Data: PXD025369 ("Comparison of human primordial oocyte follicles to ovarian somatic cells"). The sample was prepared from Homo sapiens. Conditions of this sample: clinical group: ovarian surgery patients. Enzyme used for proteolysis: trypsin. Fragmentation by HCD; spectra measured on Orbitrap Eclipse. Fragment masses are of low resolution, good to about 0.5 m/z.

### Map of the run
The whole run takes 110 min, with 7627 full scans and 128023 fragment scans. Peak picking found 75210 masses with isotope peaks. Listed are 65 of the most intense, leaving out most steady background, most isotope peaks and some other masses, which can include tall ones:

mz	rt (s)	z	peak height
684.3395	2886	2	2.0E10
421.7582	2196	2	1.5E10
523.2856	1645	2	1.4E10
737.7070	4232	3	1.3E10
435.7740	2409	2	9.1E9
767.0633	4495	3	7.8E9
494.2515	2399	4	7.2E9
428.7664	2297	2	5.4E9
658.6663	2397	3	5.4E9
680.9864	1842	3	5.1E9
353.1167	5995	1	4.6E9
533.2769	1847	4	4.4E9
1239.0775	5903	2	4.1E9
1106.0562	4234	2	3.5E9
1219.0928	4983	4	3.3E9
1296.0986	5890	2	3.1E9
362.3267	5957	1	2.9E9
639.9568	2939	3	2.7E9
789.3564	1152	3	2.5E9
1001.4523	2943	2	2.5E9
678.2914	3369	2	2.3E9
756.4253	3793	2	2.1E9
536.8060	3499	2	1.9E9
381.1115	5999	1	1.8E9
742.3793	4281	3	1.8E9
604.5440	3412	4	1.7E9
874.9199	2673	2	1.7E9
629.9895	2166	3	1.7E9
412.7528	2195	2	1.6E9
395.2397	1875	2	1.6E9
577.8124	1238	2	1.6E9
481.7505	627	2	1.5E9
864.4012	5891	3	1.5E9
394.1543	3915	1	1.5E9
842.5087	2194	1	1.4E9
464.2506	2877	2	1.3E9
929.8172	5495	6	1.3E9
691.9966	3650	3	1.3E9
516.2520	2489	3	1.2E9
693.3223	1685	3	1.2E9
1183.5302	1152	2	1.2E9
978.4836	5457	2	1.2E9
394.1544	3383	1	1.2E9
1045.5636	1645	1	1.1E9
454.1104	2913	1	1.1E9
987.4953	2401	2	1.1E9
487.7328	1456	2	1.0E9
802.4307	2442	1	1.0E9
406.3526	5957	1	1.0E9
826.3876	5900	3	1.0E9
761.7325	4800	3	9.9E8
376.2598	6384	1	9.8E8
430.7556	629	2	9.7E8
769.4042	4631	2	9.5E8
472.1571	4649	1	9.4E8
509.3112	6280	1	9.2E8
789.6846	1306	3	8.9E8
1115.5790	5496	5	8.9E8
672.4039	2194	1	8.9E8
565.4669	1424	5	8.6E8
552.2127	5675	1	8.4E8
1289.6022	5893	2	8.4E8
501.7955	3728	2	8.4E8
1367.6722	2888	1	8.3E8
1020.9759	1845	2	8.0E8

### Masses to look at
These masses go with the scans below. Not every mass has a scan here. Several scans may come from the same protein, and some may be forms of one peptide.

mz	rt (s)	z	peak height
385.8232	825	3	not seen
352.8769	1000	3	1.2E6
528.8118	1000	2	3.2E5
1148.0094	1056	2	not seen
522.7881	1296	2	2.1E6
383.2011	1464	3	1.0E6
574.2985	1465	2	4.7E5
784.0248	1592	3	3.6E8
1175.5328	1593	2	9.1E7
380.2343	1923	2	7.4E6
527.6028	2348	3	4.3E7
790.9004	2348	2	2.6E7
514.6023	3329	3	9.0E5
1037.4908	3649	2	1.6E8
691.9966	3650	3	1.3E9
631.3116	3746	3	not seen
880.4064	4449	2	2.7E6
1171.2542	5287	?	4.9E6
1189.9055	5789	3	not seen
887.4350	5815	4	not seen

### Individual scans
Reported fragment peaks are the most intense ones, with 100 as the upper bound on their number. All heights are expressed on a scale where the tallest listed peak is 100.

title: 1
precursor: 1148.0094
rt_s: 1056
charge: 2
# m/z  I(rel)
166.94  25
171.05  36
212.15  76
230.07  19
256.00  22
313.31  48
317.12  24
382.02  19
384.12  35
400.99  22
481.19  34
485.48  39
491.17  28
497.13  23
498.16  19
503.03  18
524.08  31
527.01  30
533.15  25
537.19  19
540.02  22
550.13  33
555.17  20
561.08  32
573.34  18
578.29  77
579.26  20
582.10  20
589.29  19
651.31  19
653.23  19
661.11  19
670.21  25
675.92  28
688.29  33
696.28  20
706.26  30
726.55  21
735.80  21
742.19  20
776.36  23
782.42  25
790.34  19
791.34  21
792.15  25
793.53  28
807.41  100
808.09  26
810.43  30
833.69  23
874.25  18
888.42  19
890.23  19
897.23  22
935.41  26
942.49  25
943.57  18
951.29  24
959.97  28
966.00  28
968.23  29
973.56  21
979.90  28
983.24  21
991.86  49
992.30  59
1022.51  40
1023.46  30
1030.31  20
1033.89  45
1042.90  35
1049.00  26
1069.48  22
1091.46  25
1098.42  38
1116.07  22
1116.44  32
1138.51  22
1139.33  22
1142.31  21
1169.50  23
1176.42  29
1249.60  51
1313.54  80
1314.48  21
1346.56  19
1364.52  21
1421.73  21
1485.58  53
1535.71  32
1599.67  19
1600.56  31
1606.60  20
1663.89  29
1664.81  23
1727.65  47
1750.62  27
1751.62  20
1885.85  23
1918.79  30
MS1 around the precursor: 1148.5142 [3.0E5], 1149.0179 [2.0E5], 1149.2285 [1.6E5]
Best candidate: PNTPASGANGDGSM(+15.99)SQTQSGSTVK
Match confidence: 99%
Fragment assignments: [(212.15, "b(2)"), (313.31, "b(3)"), (481.19, "b(5)"), (491.17, "y(5)"), (578.29, "y(6)"), (579.26, "y(6) isotope"), (696.28, "b(8)"), (706.26, "y(7)"), (782.42, "a(9)"), (790.34, "y(8)-NH3"), (807.41, "y(8)"), (810.43, "b(9)"), (935.41, "y(9)"), (992.30, "y(21)++"), (1022.51, "y(10)"), (1023.46, "y(10) isotope"), (1042.90, "y(22)++"), (1169.50, "y(11)"), (1313.54, "y(13)"), (1314.48, "y(13) isotope"), (1485.58, "y(15)"), (1599.67, "y(16)"), (1727.65, "y(18)"), (1885.85, "y(20)")]

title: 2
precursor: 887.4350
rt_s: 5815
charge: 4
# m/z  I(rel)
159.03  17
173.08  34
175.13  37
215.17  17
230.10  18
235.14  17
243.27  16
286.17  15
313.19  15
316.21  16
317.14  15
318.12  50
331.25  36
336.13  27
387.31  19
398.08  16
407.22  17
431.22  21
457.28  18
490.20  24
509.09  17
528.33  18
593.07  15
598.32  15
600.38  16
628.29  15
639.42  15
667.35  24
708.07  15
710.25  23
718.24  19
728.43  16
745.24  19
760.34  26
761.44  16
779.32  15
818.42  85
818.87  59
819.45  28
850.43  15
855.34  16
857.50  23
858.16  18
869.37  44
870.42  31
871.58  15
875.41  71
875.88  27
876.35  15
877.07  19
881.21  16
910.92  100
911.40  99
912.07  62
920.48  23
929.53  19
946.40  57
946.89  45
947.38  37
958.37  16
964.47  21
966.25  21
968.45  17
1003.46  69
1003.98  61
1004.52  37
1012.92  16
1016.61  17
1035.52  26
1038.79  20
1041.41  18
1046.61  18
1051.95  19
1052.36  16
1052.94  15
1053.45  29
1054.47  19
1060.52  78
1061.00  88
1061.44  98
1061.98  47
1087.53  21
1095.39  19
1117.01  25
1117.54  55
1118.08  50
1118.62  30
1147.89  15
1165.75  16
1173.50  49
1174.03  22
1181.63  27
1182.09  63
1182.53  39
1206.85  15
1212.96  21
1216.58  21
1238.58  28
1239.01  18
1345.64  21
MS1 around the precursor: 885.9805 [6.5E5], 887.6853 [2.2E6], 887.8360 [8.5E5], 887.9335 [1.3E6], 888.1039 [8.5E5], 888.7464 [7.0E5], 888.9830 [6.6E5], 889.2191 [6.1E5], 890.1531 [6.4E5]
Best candidate: ATYATSDFTLLELNNAAN(+0.98)PAFNLFWAGWDRR
Match confidence: 40%
Next best: ATYATSDFTLLELNNAANPAFN(+0.98)LFWAGWDRR - 30%; ATYATSDFTLLELN(+0.98)NAANPAFNLFWAGWDRR - 10%; ATYATSDFTLLELNN(+0.98)AANPAFNLFWAGWDRR - 5%; another sequence or form - 15%
Fragment assignments (first sequence): [(159.03, "W immonium"), (173.08, "b(2)"), (175.13, "y(1)"), (313.19, "y(2)-H2O"), (318.12, "b(3)-H2O"), (331.25, "y(2)"), (336.13, "b(3)"), (407.22, "b(4)"), (490.20, "b(5)-H2O"), (710.25, "b(7)"), (760.34, "y(6)"), (761.44, "y(6) isotope"), (818.42, "y(13)++"), (857.50, "b(8)"), (911.40, "y(15)++"), (946.40, "y(7)"), (946.89, "y(16)++ or y(24)+++"), (958.37, "b(9)"), (1003.98, "y(17)++"), (1053.45, "b(10)-H2O"), (1054.47, "b(10)-H2O isotope"), (1061.44, "y(18)++"), (1117.54, "y(19)++"), (1182.09, "y(20)++"), (1238.58, "y(21)++"), (1345.64, "y(23)++")]

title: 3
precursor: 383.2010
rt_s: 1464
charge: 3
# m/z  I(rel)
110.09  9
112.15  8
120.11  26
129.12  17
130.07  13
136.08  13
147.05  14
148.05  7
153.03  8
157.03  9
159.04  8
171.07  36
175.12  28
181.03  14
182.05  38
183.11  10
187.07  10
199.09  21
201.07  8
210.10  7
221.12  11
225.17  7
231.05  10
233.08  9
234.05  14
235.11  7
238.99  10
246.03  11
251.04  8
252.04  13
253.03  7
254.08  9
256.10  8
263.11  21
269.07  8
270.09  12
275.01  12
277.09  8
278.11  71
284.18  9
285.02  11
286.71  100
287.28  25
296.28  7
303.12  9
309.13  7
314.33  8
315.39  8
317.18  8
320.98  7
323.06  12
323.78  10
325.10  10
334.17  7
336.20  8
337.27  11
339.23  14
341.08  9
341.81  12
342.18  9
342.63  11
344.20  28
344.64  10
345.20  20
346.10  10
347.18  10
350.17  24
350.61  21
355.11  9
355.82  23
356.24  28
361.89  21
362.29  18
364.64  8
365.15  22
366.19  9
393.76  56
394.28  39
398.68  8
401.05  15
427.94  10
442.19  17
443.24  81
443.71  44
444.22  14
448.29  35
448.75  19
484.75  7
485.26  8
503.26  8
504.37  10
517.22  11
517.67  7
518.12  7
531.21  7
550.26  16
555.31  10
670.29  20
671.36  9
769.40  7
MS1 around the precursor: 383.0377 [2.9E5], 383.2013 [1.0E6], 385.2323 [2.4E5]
Best candidate: DM(+15.99)VVDIQRR
Match confidence: 99%
Fragment assignments: [(175.12, "y(1)"), (263.11, "b(2)"), (286.71, "y(4)++"), (334.17, "a(3)"), (344.20, "y(5)++ or b(3)-H2O"), (362.29, "b(3)"), (393.76, "y(6)++"), (443.24, "y(7)++")]

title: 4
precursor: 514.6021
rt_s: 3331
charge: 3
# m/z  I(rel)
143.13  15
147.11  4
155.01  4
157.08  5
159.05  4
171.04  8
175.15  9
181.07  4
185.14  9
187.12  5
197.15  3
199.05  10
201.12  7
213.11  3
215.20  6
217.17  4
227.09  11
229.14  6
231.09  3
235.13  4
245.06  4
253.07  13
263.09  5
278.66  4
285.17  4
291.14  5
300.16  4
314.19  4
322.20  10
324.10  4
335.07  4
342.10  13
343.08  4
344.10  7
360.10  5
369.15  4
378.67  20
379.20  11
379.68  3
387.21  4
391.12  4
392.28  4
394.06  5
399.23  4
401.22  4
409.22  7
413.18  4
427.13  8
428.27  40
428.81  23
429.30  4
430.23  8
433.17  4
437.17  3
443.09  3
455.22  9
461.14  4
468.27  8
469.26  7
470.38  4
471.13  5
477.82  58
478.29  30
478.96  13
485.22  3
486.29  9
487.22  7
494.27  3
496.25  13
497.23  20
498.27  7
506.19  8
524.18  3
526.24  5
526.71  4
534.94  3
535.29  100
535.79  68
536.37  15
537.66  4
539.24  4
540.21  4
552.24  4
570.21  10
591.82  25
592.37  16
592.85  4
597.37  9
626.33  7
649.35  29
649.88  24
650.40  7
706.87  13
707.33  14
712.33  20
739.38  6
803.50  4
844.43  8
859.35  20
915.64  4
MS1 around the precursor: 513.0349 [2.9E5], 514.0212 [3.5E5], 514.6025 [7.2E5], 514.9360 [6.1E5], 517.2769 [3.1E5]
Best candidate: EDDLDVVLSPQRR
Match confidence: 99%
Fragment assignments: [(175.15, "y(1)"), (227.09, "b(2)-H2O"), (245.06, "b(2)"), (253.07, "y(6)+++"), (322.20, "y(5)++"), (342.10, "b(3)-H2O"), (360.10, "b(3)"), (378.67, "y(6)++"), (428.27, "y(7)++"), (455.22, "b(4)-H2O"), (477.82, "y(8)++"), (535.29, "y(9)++"), (570.21, "b(5)-H2O"), (591.82, "y(10)++"), (597.37, "b(11)-H2O++"), (649.35, "y(11)++"), (707.33, "y(12)++")]

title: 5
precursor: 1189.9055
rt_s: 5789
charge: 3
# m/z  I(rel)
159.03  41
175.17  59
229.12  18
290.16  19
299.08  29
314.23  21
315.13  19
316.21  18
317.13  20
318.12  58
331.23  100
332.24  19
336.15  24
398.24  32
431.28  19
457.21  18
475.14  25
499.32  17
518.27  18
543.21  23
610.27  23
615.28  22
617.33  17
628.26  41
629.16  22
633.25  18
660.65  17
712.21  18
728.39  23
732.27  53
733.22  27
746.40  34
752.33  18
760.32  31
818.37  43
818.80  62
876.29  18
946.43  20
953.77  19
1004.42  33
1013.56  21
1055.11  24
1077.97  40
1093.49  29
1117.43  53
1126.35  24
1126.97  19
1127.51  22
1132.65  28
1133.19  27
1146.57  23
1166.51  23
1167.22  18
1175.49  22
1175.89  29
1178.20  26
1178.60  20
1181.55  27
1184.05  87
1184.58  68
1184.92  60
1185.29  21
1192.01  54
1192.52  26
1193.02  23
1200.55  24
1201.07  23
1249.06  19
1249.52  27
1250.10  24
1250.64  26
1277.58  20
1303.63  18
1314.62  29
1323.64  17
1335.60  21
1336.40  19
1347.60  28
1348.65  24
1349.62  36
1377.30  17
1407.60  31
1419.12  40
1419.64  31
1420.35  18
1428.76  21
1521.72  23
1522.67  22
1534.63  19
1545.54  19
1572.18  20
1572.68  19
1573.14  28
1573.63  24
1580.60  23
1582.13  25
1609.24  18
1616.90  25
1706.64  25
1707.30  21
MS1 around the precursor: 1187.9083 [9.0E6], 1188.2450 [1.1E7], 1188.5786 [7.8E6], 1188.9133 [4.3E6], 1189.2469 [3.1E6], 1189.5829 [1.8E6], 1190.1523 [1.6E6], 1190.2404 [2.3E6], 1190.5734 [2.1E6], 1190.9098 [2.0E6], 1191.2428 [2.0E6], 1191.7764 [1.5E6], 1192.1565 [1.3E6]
Best candidate: ATYATSDFTLLELNNAANPAFNLFWAGWDRR with a sodium ion in place of a proton (+21.982 Da) (unlocalised)
Match confidence: 40%
Next best: another sequence or form - 60%
Fragment assignments: [(159.03, "W immonium"), (175.17, "y(1)"), (314.23, "y(2)-NH3"), (318.12, "b(3)-H2O"), (331.23, "y(2)"), (336.15, "b(3)"), (615.28, "y(4)-NH3"), (732.27, "b(7)"), (733.22, "b(7) isotope"), (760.32, "y(6)"), (818.37, "y(13)++"), (946.43, "y(7)"), (1093.49, "y(8) or b(10)"), (1117.43, "y(19)++"), (1166.51, "y(30)+++"), (1178.60, "a(11)"), (1181.55, "y(20)++ or b(22)++"), (1184.05, "prec-H2O+++"), (1303.63, "y(10)-NH3"), (1335.60, "b(12)"), (1419.12, "y(24)++"), (1521.72, "y(12)-NH3 or y(26)-H2O++"), (1616.90, "y(28)++")]

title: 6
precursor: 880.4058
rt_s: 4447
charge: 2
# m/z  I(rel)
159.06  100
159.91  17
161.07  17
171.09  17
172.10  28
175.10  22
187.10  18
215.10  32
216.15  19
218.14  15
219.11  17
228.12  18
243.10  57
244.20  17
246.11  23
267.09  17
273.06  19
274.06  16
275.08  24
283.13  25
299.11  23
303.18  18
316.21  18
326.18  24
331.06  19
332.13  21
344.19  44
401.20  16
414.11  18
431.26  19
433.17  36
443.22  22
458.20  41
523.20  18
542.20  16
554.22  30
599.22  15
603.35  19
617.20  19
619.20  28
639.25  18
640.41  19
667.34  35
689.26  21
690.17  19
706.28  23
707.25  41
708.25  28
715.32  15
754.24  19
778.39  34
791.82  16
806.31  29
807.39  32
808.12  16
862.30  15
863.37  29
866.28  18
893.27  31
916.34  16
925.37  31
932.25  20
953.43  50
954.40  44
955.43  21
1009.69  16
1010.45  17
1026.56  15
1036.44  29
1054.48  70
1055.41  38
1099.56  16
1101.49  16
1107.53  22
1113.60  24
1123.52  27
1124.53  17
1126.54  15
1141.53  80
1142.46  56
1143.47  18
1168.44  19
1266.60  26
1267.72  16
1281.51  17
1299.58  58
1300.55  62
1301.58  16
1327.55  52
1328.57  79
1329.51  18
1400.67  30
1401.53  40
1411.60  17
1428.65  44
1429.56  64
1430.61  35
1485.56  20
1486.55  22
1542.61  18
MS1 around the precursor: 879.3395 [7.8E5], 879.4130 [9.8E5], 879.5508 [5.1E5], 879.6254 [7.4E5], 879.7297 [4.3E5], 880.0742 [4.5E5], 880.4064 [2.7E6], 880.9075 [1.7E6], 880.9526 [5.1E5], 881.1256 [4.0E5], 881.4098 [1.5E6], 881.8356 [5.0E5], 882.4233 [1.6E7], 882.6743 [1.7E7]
Best candidate: SDQYGRVFTSWTGGGAA
Match confidence: 99%
Fragment assignments: [(159.06, "W immonium"), (161.07, "y(2)"), (175.10, "a(2)"), (218.14, "y(3)"), (275.08, "y(4)"), (303.18, "a(3)"), (331.06, "b(3)"), (332.13, "y(5)"), (433.17, "y(6)"), (523.20, "a(5)"), (619.20, "y(7)"), (689.26, "b(6)-H2O"), (706.28, "y(8)"), (707.25, "b(6)"), (715.32, "y(14)++ or b(12)++"), (778.39, "a(7)"), (806.31, "b(7)"), (807.39, "y(9)"), (953.43, "b(8)"), (954.40, "y(10)"), (955.43, "y(10) isotope"), (1036.44, "b(9)-H2O"), (1054.48, "b(9)"), (1055.41, "b(9) isotope"), (1123.52, "b(10)-H2O"), (1124.53, "b(10)-H2O isotope"), (1141.53, "b(10)"), (1142.46, "b(10) isotope"), (1266.60, "y(13)"), (1267.72, "y(13) isotope"), (1327.55, "b(11)"), (1400.67, "a(12)"), (1411.60, "b(12)-NH3"), (1428.65, "b(12)"), (1429.56, "y(14)"), (1430.61, "y(14) isotope"), (1485.56, "b(13)"), (1486.55, "b(13) isotope"), (1542.61, "b(14)")]

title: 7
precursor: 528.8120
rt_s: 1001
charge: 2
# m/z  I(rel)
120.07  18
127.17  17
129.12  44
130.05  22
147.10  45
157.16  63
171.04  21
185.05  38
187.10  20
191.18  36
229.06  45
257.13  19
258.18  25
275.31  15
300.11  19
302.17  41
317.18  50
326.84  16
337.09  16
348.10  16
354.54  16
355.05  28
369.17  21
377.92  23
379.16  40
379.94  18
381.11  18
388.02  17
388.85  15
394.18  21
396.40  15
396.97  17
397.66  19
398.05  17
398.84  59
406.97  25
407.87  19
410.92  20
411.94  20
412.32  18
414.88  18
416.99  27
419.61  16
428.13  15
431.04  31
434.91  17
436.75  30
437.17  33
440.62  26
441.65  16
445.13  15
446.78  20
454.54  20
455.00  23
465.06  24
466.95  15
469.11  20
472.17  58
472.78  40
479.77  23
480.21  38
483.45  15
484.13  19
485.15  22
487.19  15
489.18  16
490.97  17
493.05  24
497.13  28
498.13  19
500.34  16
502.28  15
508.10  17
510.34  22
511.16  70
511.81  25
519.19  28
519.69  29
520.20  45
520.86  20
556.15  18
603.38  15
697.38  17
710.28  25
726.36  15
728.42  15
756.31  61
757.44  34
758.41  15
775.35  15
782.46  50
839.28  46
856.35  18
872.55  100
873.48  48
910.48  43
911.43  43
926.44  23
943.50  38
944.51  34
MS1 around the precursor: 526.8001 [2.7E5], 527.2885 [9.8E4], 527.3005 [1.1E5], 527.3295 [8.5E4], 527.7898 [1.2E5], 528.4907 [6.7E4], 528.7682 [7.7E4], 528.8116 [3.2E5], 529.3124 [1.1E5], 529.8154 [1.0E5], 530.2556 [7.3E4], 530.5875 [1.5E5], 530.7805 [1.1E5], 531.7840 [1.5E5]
Best candidate: LADGGRLVQK
Match confidence: 99%
Fragment assignments: [(129.12, "y(1)-H2O"), (147.10, "y(1)"), (157.16, "a(2)"), (185.05, "b(2)"), (257.13, "y(2)-H2O"), (300.11, "b(3)"), (379.16, "y(7)++"), (436.75, "y(8)++"), (472.17, "y(9)++"), (487.19, "y(4)"), (519.69, "prec-H2O++"), (757.44, "y(7)"), (758.41, "y(7) isotope"), (782.46, "b(8)"), (872.55, "y(8)"), (873.48, "y(8) isotope"), (910.48, "b(9)"), (926.44, "y(9)-NH3"), (943.50, "y(9)")]

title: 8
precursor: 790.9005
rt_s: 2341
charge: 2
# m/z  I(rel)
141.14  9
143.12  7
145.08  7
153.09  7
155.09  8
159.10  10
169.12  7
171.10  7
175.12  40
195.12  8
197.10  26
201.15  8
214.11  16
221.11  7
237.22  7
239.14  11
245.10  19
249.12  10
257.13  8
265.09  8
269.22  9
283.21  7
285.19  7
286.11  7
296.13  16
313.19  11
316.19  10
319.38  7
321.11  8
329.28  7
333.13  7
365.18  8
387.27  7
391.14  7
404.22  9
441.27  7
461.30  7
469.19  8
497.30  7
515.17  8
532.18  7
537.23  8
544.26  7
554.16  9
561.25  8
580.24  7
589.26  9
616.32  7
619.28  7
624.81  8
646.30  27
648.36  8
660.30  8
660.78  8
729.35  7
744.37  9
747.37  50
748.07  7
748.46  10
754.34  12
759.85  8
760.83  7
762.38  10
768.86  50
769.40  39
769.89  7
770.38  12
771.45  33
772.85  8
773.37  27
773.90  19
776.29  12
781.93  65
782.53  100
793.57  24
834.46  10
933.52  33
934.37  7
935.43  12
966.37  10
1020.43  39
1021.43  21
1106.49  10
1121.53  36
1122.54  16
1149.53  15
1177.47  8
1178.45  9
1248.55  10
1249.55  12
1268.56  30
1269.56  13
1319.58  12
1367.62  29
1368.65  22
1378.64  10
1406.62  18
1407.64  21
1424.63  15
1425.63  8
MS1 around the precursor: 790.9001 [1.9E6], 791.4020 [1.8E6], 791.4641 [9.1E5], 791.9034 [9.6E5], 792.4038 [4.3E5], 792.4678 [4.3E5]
Best candidate: GRVFTSWTGGGAAASR
Match confidence: 99%
Fragment assignments: [(159.10, "W immonium"), (175.12, "y(1)"), (197.10, "b(2)-NH3"), (214.11, "b(2)"), (245.10, "y(2)-NH3"), (285.19, "a(3)"), (296.13, "b(3)-NH3"), (313.19, "b(3)"), (333.13, "y(3)"), (365.18, "y(9)-H2O++"), (387.27, "y(4)-NH3"), (404.22, "y(4)"), (515.17, "y(6)-NH3"), (532.18, "y(6)"), (544.26, "b(5)-NH3"), (561.25, "b(5)"), (589.26, "y(7)"), (624.81, "b(13)++"), (646.30, "y(8)"), (648.36, "b(6)"), (729.35, "y(9)-H2O"), (747.37, "y(9)"), (762.38, "y(15)++"), (781.93, "prec-H2O++"), (834.46, "b(7)"), (933.52, "y(10)"), (934.37, "y(10) isotope"), (935.43, "b(8)"), (1020.43, "y(11)"), (1021.43, "y(11) isotope"), (1106.49, "b(11)"), (1121.53, "y(12)"), (1122.54, "y(12) isotope"), (1149.53, "a(12)"), (1177.47, "b(12)"), (1248.55, "b(13)"), (1268.56, "y(13)"), (1269.56, "y(13) isotope"), (1319.58, "b(14)"), (1367.62, "y(14)"), (1368.65, "y(14) isotope"), (1378.64, "a(15)"), (1406.62, "b(15)")]

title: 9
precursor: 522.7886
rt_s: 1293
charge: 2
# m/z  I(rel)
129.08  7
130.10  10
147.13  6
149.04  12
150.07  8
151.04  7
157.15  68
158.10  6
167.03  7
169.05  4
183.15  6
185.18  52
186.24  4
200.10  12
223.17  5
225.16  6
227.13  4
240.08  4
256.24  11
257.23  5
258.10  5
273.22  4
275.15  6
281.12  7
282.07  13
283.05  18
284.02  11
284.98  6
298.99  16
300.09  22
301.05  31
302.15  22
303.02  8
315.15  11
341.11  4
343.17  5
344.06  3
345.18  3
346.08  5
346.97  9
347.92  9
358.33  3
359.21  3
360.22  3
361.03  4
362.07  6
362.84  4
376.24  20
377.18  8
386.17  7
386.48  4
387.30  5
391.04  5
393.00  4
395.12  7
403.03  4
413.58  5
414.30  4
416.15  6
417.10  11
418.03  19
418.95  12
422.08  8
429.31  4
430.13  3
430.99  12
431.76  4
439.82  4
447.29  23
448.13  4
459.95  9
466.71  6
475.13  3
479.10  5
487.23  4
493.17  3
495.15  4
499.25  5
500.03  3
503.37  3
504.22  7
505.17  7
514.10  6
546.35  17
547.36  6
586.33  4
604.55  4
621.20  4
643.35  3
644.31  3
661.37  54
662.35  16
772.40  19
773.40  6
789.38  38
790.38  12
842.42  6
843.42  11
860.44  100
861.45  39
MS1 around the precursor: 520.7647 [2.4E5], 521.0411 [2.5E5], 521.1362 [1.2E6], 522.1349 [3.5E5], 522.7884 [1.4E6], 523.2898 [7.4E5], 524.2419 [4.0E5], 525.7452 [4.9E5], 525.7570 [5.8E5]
Best candidate: ALAQDVATQK
Match confidence: 99%
Fragment assignments: [(129.08, "y(1)-H2O"), (130.10, "y(1)-NH3"), (147.13, "y(1)"), (157.15, "a(2)"), (185.18, "b(2)"), (256.24, "b(3)"), (275.15, "y(2)"), (359.21, "y(3)-NH3"), (376.24, "y(3)"), (429.31, "y(4)-H2O"), (430.99, "y(8)++"), (447.29, "y(4)"), (448.13, "y(4) isotope"), (499.25, "b(5)"), (546.35, "y(5)"), (547.36, "y(5) isotope"), (643.35, "y(6)-H2O"), (644.31, "y(6)-NH3"), (661.37, "y(6)"), (662.35, "y(6) isotope"), (772.40, "y(7)-NH3"), (773.40, "y(7)-NH3 isotope"), (789.38, "y(7)"), (790.38, "y(7) isotope"), (842.42, "y(8)-H2O"), (843.42, "y(8)-NH3"), (860.44, "y(8)"), (861.45, "y(8) isotope")]

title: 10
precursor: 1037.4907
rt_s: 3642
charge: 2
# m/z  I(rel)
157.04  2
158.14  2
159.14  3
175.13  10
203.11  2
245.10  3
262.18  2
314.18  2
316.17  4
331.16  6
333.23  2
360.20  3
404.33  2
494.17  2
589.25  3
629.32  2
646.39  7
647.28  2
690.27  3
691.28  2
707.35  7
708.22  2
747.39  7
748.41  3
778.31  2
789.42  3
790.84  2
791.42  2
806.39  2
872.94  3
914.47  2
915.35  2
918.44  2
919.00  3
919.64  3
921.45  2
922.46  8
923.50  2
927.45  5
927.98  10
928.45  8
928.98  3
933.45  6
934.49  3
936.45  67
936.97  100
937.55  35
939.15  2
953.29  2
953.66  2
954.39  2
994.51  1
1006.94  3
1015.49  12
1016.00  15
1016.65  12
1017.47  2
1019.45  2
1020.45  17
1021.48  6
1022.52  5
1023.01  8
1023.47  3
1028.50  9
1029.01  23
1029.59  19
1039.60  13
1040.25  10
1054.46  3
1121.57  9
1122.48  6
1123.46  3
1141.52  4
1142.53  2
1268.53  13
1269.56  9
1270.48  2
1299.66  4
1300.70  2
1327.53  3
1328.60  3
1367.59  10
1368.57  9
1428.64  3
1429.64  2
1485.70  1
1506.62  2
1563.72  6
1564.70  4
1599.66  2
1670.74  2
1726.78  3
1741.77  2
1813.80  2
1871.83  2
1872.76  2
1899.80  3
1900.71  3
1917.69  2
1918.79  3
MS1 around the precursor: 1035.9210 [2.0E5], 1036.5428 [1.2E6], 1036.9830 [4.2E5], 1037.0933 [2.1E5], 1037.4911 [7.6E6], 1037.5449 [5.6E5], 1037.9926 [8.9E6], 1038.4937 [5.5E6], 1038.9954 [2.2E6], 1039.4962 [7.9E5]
Compared with scan 6, this peptide measures about 314.17 Da heavier. Shared peaks include that scan's b(3), b(6), b(7), b(9), b(10), b(11), b(12) and b(13). Shifted by that mass: that scan's y(4) to 589.25 (y(7) here), y(5) to 646.39 (y(8) here), y(6) to 747.39 (y(9) here), y(7) to 933.45 (y(10) here), y(8) to 1020.45 (y(11) here).
Best candidate: SDQYGRVFTSWTGGGAAASR
Match confidence: 99%
Fragment assignments: [(158.14, "y(1)-NH3"), (159.14, "W immonium"), (175.13, "y(1) or a(2)"), (203.11, "b(2)"), (245.10, "y(2)-NH3"), (262.18, "y(2)"), (316.17, "y(3)-NH3"), (331.16, "b(3)"), (333.23, "y(3)"), (404.33, "y(4)"), (494.17, "b(4)"), (589.25, "y(7)"), (629.32, "y(8)-NH3"), (646.39, "y(8)"), (647.28, "y(8) isotope"), (690.27, "b(6)-NH3"), (707.35, "b(6)"), (708.22, "b(6) isotope"), (747.39, "y(9)"), (748.41, "y(9) isotope"), (778.31, "a(7)"), (789.42, "b(7)-NH3"), (790.84, "y(16)++"), (806.39, "b(7)"), (933.45, "y(10)"), (934.49, "y(10) isotope"), (936.45, "b(8)-NH3 or y(18)++"), (1020.45, "y(11)"), (1021.48, "y(11) isotope"), (1028.50, "prec-H2O++"), (1054.46, "b(9)"), (1121.57, "y(12)"), (1122.48, "y(12) isotope"), (1141.52, "b(10)"), (1142.53, "b(10) isotope"), (1268.53, "y(13)"), (1269.56, "y(13) isotope"), (1299.66, "a(11)"), (1327.53, "b(11)"), (1328.60, "b(11) isotope"), (1367.59, "y(14)"), (1368.57, "y(14) isotope"), (1428.64, "b(12)"), (1429.64, "b(12) isotope"), (1485.70, "b(13)"), (1563.72, "y(16)-NH3"), (1564.70, "y(16)-NH3 isotope"), (1670.74, "b(16)"), (1726.78, "y(17)-NH3"), (1741.77, "b(17)"), (1899.80, "b(19)"), (1900.71, "b(19) isotope")]

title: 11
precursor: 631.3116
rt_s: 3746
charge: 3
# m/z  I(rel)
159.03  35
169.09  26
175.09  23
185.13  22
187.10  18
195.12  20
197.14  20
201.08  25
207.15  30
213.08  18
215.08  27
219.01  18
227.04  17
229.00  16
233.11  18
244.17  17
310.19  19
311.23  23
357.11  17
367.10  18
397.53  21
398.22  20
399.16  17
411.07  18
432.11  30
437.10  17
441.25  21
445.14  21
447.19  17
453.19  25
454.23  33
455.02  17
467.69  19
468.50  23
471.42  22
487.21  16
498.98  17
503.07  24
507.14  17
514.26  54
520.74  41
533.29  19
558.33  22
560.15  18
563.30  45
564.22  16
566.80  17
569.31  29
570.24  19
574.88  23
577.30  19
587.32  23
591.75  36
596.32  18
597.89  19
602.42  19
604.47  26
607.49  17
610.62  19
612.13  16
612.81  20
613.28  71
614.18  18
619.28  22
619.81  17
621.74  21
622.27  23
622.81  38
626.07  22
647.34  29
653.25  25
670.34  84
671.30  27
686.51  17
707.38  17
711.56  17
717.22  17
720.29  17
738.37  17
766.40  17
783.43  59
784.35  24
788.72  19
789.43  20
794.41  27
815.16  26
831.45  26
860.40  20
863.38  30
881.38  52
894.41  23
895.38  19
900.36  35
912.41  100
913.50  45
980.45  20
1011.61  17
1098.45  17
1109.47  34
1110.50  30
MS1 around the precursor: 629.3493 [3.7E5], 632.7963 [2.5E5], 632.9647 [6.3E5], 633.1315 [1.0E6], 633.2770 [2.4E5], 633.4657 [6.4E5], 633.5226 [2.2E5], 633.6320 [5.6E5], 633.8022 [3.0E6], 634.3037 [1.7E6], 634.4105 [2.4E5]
Best candidate: DLRDFM(+15.99)SVELTDGHIK
Match confidence: 99%
Fragment assignments: [(201.08, "a(2)"), (441.25, "b(7)++"), (454.23, "y(4)"), (569.31, "y(5)"), (647.34, "b(5)"), (670.34, "y(6)"), (671.30, "y(6) isotope"), (766.40, "y(7)-NH3 or a(6)"), (783.43, "y(7)"), (784.35, "y(7) isotope"), (794.41, "b(6)"), (863.38, "b(7)-H2O"), (881.38, "b(7)"), (912.41, "y(8)"), (913.50, "y(8) isotope"), (980.45, "b(8)"), (1011.61, "y(9)"), (1109.47, "b(9)")]

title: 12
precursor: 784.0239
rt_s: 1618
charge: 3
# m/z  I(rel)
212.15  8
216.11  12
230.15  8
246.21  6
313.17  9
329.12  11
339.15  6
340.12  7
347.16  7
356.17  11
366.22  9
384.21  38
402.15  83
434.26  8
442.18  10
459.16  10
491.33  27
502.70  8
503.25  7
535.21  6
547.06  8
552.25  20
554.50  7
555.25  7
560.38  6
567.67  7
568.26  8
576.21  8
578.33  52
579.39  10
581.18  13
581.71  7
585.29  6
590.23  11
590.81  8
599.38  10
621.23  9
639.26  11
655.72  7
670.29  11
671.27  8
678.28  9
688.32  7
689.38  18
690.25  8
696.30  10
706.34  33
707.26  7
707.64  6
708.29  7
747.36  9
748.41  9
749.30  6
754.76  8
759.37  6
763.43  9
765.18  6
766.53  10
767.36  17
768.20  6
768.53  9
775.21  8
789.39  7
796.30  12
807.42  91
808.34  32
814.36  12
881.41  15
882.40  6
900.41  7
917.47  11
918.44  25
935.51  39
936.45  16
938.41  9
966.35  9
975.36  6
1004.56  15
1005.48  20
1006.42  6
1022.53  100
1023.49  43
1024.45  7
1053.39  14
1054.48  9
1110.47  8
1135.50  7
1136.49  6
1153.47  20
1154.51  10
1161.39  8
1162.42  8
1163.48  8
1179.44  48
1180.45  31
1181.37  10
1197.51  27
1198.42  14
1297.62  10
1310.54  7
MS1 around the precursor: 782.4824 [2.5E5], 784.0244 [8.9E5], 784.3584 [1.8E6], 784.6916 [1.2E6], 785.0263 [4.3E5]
Relative to scan 1, this peptide measures about 55.05 Da heavier. Shared peaks include scan 1's y(5), y(6), y(7), y(8), y(9) and y(10).
Best candidate: APNTPASGANGDGSMSQTQSGSTVK
Match confidence: 99%
Fragment assignments: [(246.21, "y(2)"), (347.16, "y(3)"), (356.17, "a(4)"), (366.22, "b(4)-H2O"), (384.21, "b(4)"), (434.26, "y(4)"), (491.33, "y(5)"), (535.21, "b(6)-NH3"), (552.25, "b(6)"), (560.38, "y(6)-H2O"), (578.33, "y(6)"), (579.39, "y(6) isotope"), (590.23, "b(14)-H2O++"), (599.38, "b(14)++"), (621.23, "b(7)-H2O or y(12)++"), (639.26, "b(7)"), (655.72, "b(15)-H2O++"), (678.28, "b(8)-H2O"), (688.32, "y(7)-H2O"), (689.38, "y(7)-NH3"), (690.25, "y(7)-NH3 isotope"), (696.30, "b(8)"), (706.34, "y(7)"), (707.26, "y(7) isotope"), (708.29, "b(16)++"), (763.43, "b(17)-H2O++"), (767.36, "b(9)"), (768.20, "b(9) isotope"), (789.39, "y(8)-H2O"), (807.42, "y(8)"), (808.34, "y(8) isotope"), (881.41, "b(10)"), (882.40, "b(10) isotope"), (917.47, "y(9)-H2O"), (918.44, "y(9)-NH3"), (935.51, "y(9)"), (936.45, "y(9) isotope"), (938.41, "b(11)"), (1005.48, "y(10)-NH3"), (1006.42, "y(10)-NH3 isotope"), (1022.53, "y(10)"), (1023.49, "y(10) isotope"), (1053.39, "b(12) or b(23)++"), (1110.47, "b(13)"), (1135.50, "y(11)-H2O"), (1153.47, "y(11)"), (1154.51, "y(11) isotope"), (1197.51, "b(14)"), (1198.42, "b(14) isotope"), (1297.62, "y(13)"), (1310.54, "b(15)-H2O")]

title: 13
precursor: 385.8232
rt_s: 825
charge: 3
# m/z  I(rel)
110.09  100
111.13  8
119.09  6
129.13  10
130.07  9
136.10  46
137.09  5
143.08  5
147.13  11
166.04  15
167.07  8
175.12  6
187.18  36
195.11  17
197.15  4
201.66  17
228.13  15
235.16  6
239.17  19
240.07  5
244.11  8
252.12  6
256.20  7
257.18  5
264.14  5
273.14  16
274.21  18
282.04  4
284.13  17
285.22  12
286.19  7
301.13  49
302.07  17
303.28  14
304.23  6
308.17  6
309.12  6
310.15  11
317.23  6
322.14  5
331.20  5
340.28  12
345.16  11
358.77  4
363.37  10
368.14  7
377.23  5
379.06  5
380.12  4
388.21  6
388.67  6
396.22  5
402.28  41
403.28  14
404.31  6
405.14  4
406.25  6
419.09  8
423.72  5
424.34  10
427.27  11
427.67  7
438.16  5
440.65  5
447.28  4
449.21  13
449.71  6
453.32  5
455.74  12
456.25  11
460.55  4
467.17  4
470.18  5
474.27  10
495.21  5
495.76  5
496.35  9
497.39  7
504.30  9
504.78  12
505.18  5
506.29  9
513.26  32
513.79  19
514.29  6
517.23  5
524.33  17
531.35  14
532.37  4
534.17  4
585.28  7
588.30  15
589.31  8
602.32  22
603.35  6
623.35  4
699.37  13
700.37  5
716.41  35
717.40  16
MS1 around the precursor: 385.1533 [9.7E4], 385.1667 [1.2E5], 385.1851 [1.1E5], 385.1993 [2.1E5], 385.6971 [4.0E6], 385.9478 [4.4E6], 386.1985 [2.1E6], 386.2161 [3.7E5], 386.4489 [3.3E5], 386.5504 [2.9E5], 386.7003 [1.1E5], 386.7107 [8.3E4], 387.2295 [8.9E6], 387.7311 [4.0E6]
Best candidate: no peptide assigned

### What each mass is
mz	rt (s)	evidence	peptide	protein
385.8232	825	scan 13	unassigned	-
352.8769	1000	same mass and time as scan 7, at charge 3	LADGGRLVQK	NSFL1C
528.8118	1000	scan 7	LADGGRLVQK	NSFL1C
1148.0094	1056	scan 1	PNTPASGANGDGSM(+15.99)SQTQSGSTVK	Protease 1 (P15636) of Achromobacter lyticus, a contaminant
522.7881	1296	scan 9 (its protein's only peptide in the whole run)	ALAQDVATQK	KHDC3L (rests on one peptide)
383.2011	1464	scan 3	DM(+15.99)VVDIQRR	NUDC
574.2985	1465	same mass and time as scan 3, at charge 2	DM(+15.99)VVDIQRR	NUDC
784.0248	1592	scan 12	APNTPASGANGDGSMSQTQSGSTVK	Protease 1 (P15636) of Achromobacter lyticus, a contaminant
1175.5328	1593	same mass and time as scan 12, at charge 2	APNTPASGANGDGSMSQTQSGSTVK	Protease 1 (P15636) of Achromobacter lyticus, a contaminant
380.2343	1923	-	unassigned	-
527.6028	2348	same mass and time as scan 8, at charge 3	GRVFTSWTGGGAAASR	Protease 1 (P15636) of Achromobacter lyticus, a contaminant
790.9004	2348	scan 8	GRVFTSWTGGGAAASR	Protease 1 (P15636) of Achromobacter lyticus, a contaminant
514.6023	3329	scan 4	EDDLDVVLSPQRR	EIF4ENIF1
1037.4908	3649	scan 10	SDQYGRVFTSWTGGGAAASR	Protease 1 (P15636) of Achromobacter lyticus, a contaminant
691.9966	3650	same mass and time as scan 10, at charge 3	SDQYGRVFTSWTGGGAAASR	Protease 1 (P15636) of Achromobacter lyticus, a contaminant
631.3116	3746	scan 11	DLRDFM(+15.99)SVELTDGHIK	LAMA2
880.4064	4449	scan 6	SDQYGRVFTSWTGGGAA	Protease 1 (P15636) of Achromobacter lyticus, a contaminant
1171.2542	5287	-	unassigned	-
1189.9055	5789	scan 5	ATYATSDFTLLELNNAANPAFNLFWAGWDRR and a sodium ion in place of a proton (+21.982 Da), position not fixed by the fragments (only a guess)	Protease 1 (P15636) of Achromobacter lyticus, a contaminant, if the peptide is right
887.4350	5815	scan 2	ATYATSDFTLLELNNAAN(+0.98)PAFNLFWAGWDRR (site uncertain)	Protease 1 (P15636) of Achromobacter lyticus, a contaminant

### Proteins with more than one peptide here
- Scans 1, 2, 6, 8, 10 and 12: 6 peptides of Protease 1 (P15636, Achromobacter lyticus), a common contaminant. These scans cover residues 287-342 and 429-448 of its 653 residues. Scan 5 may belong here too.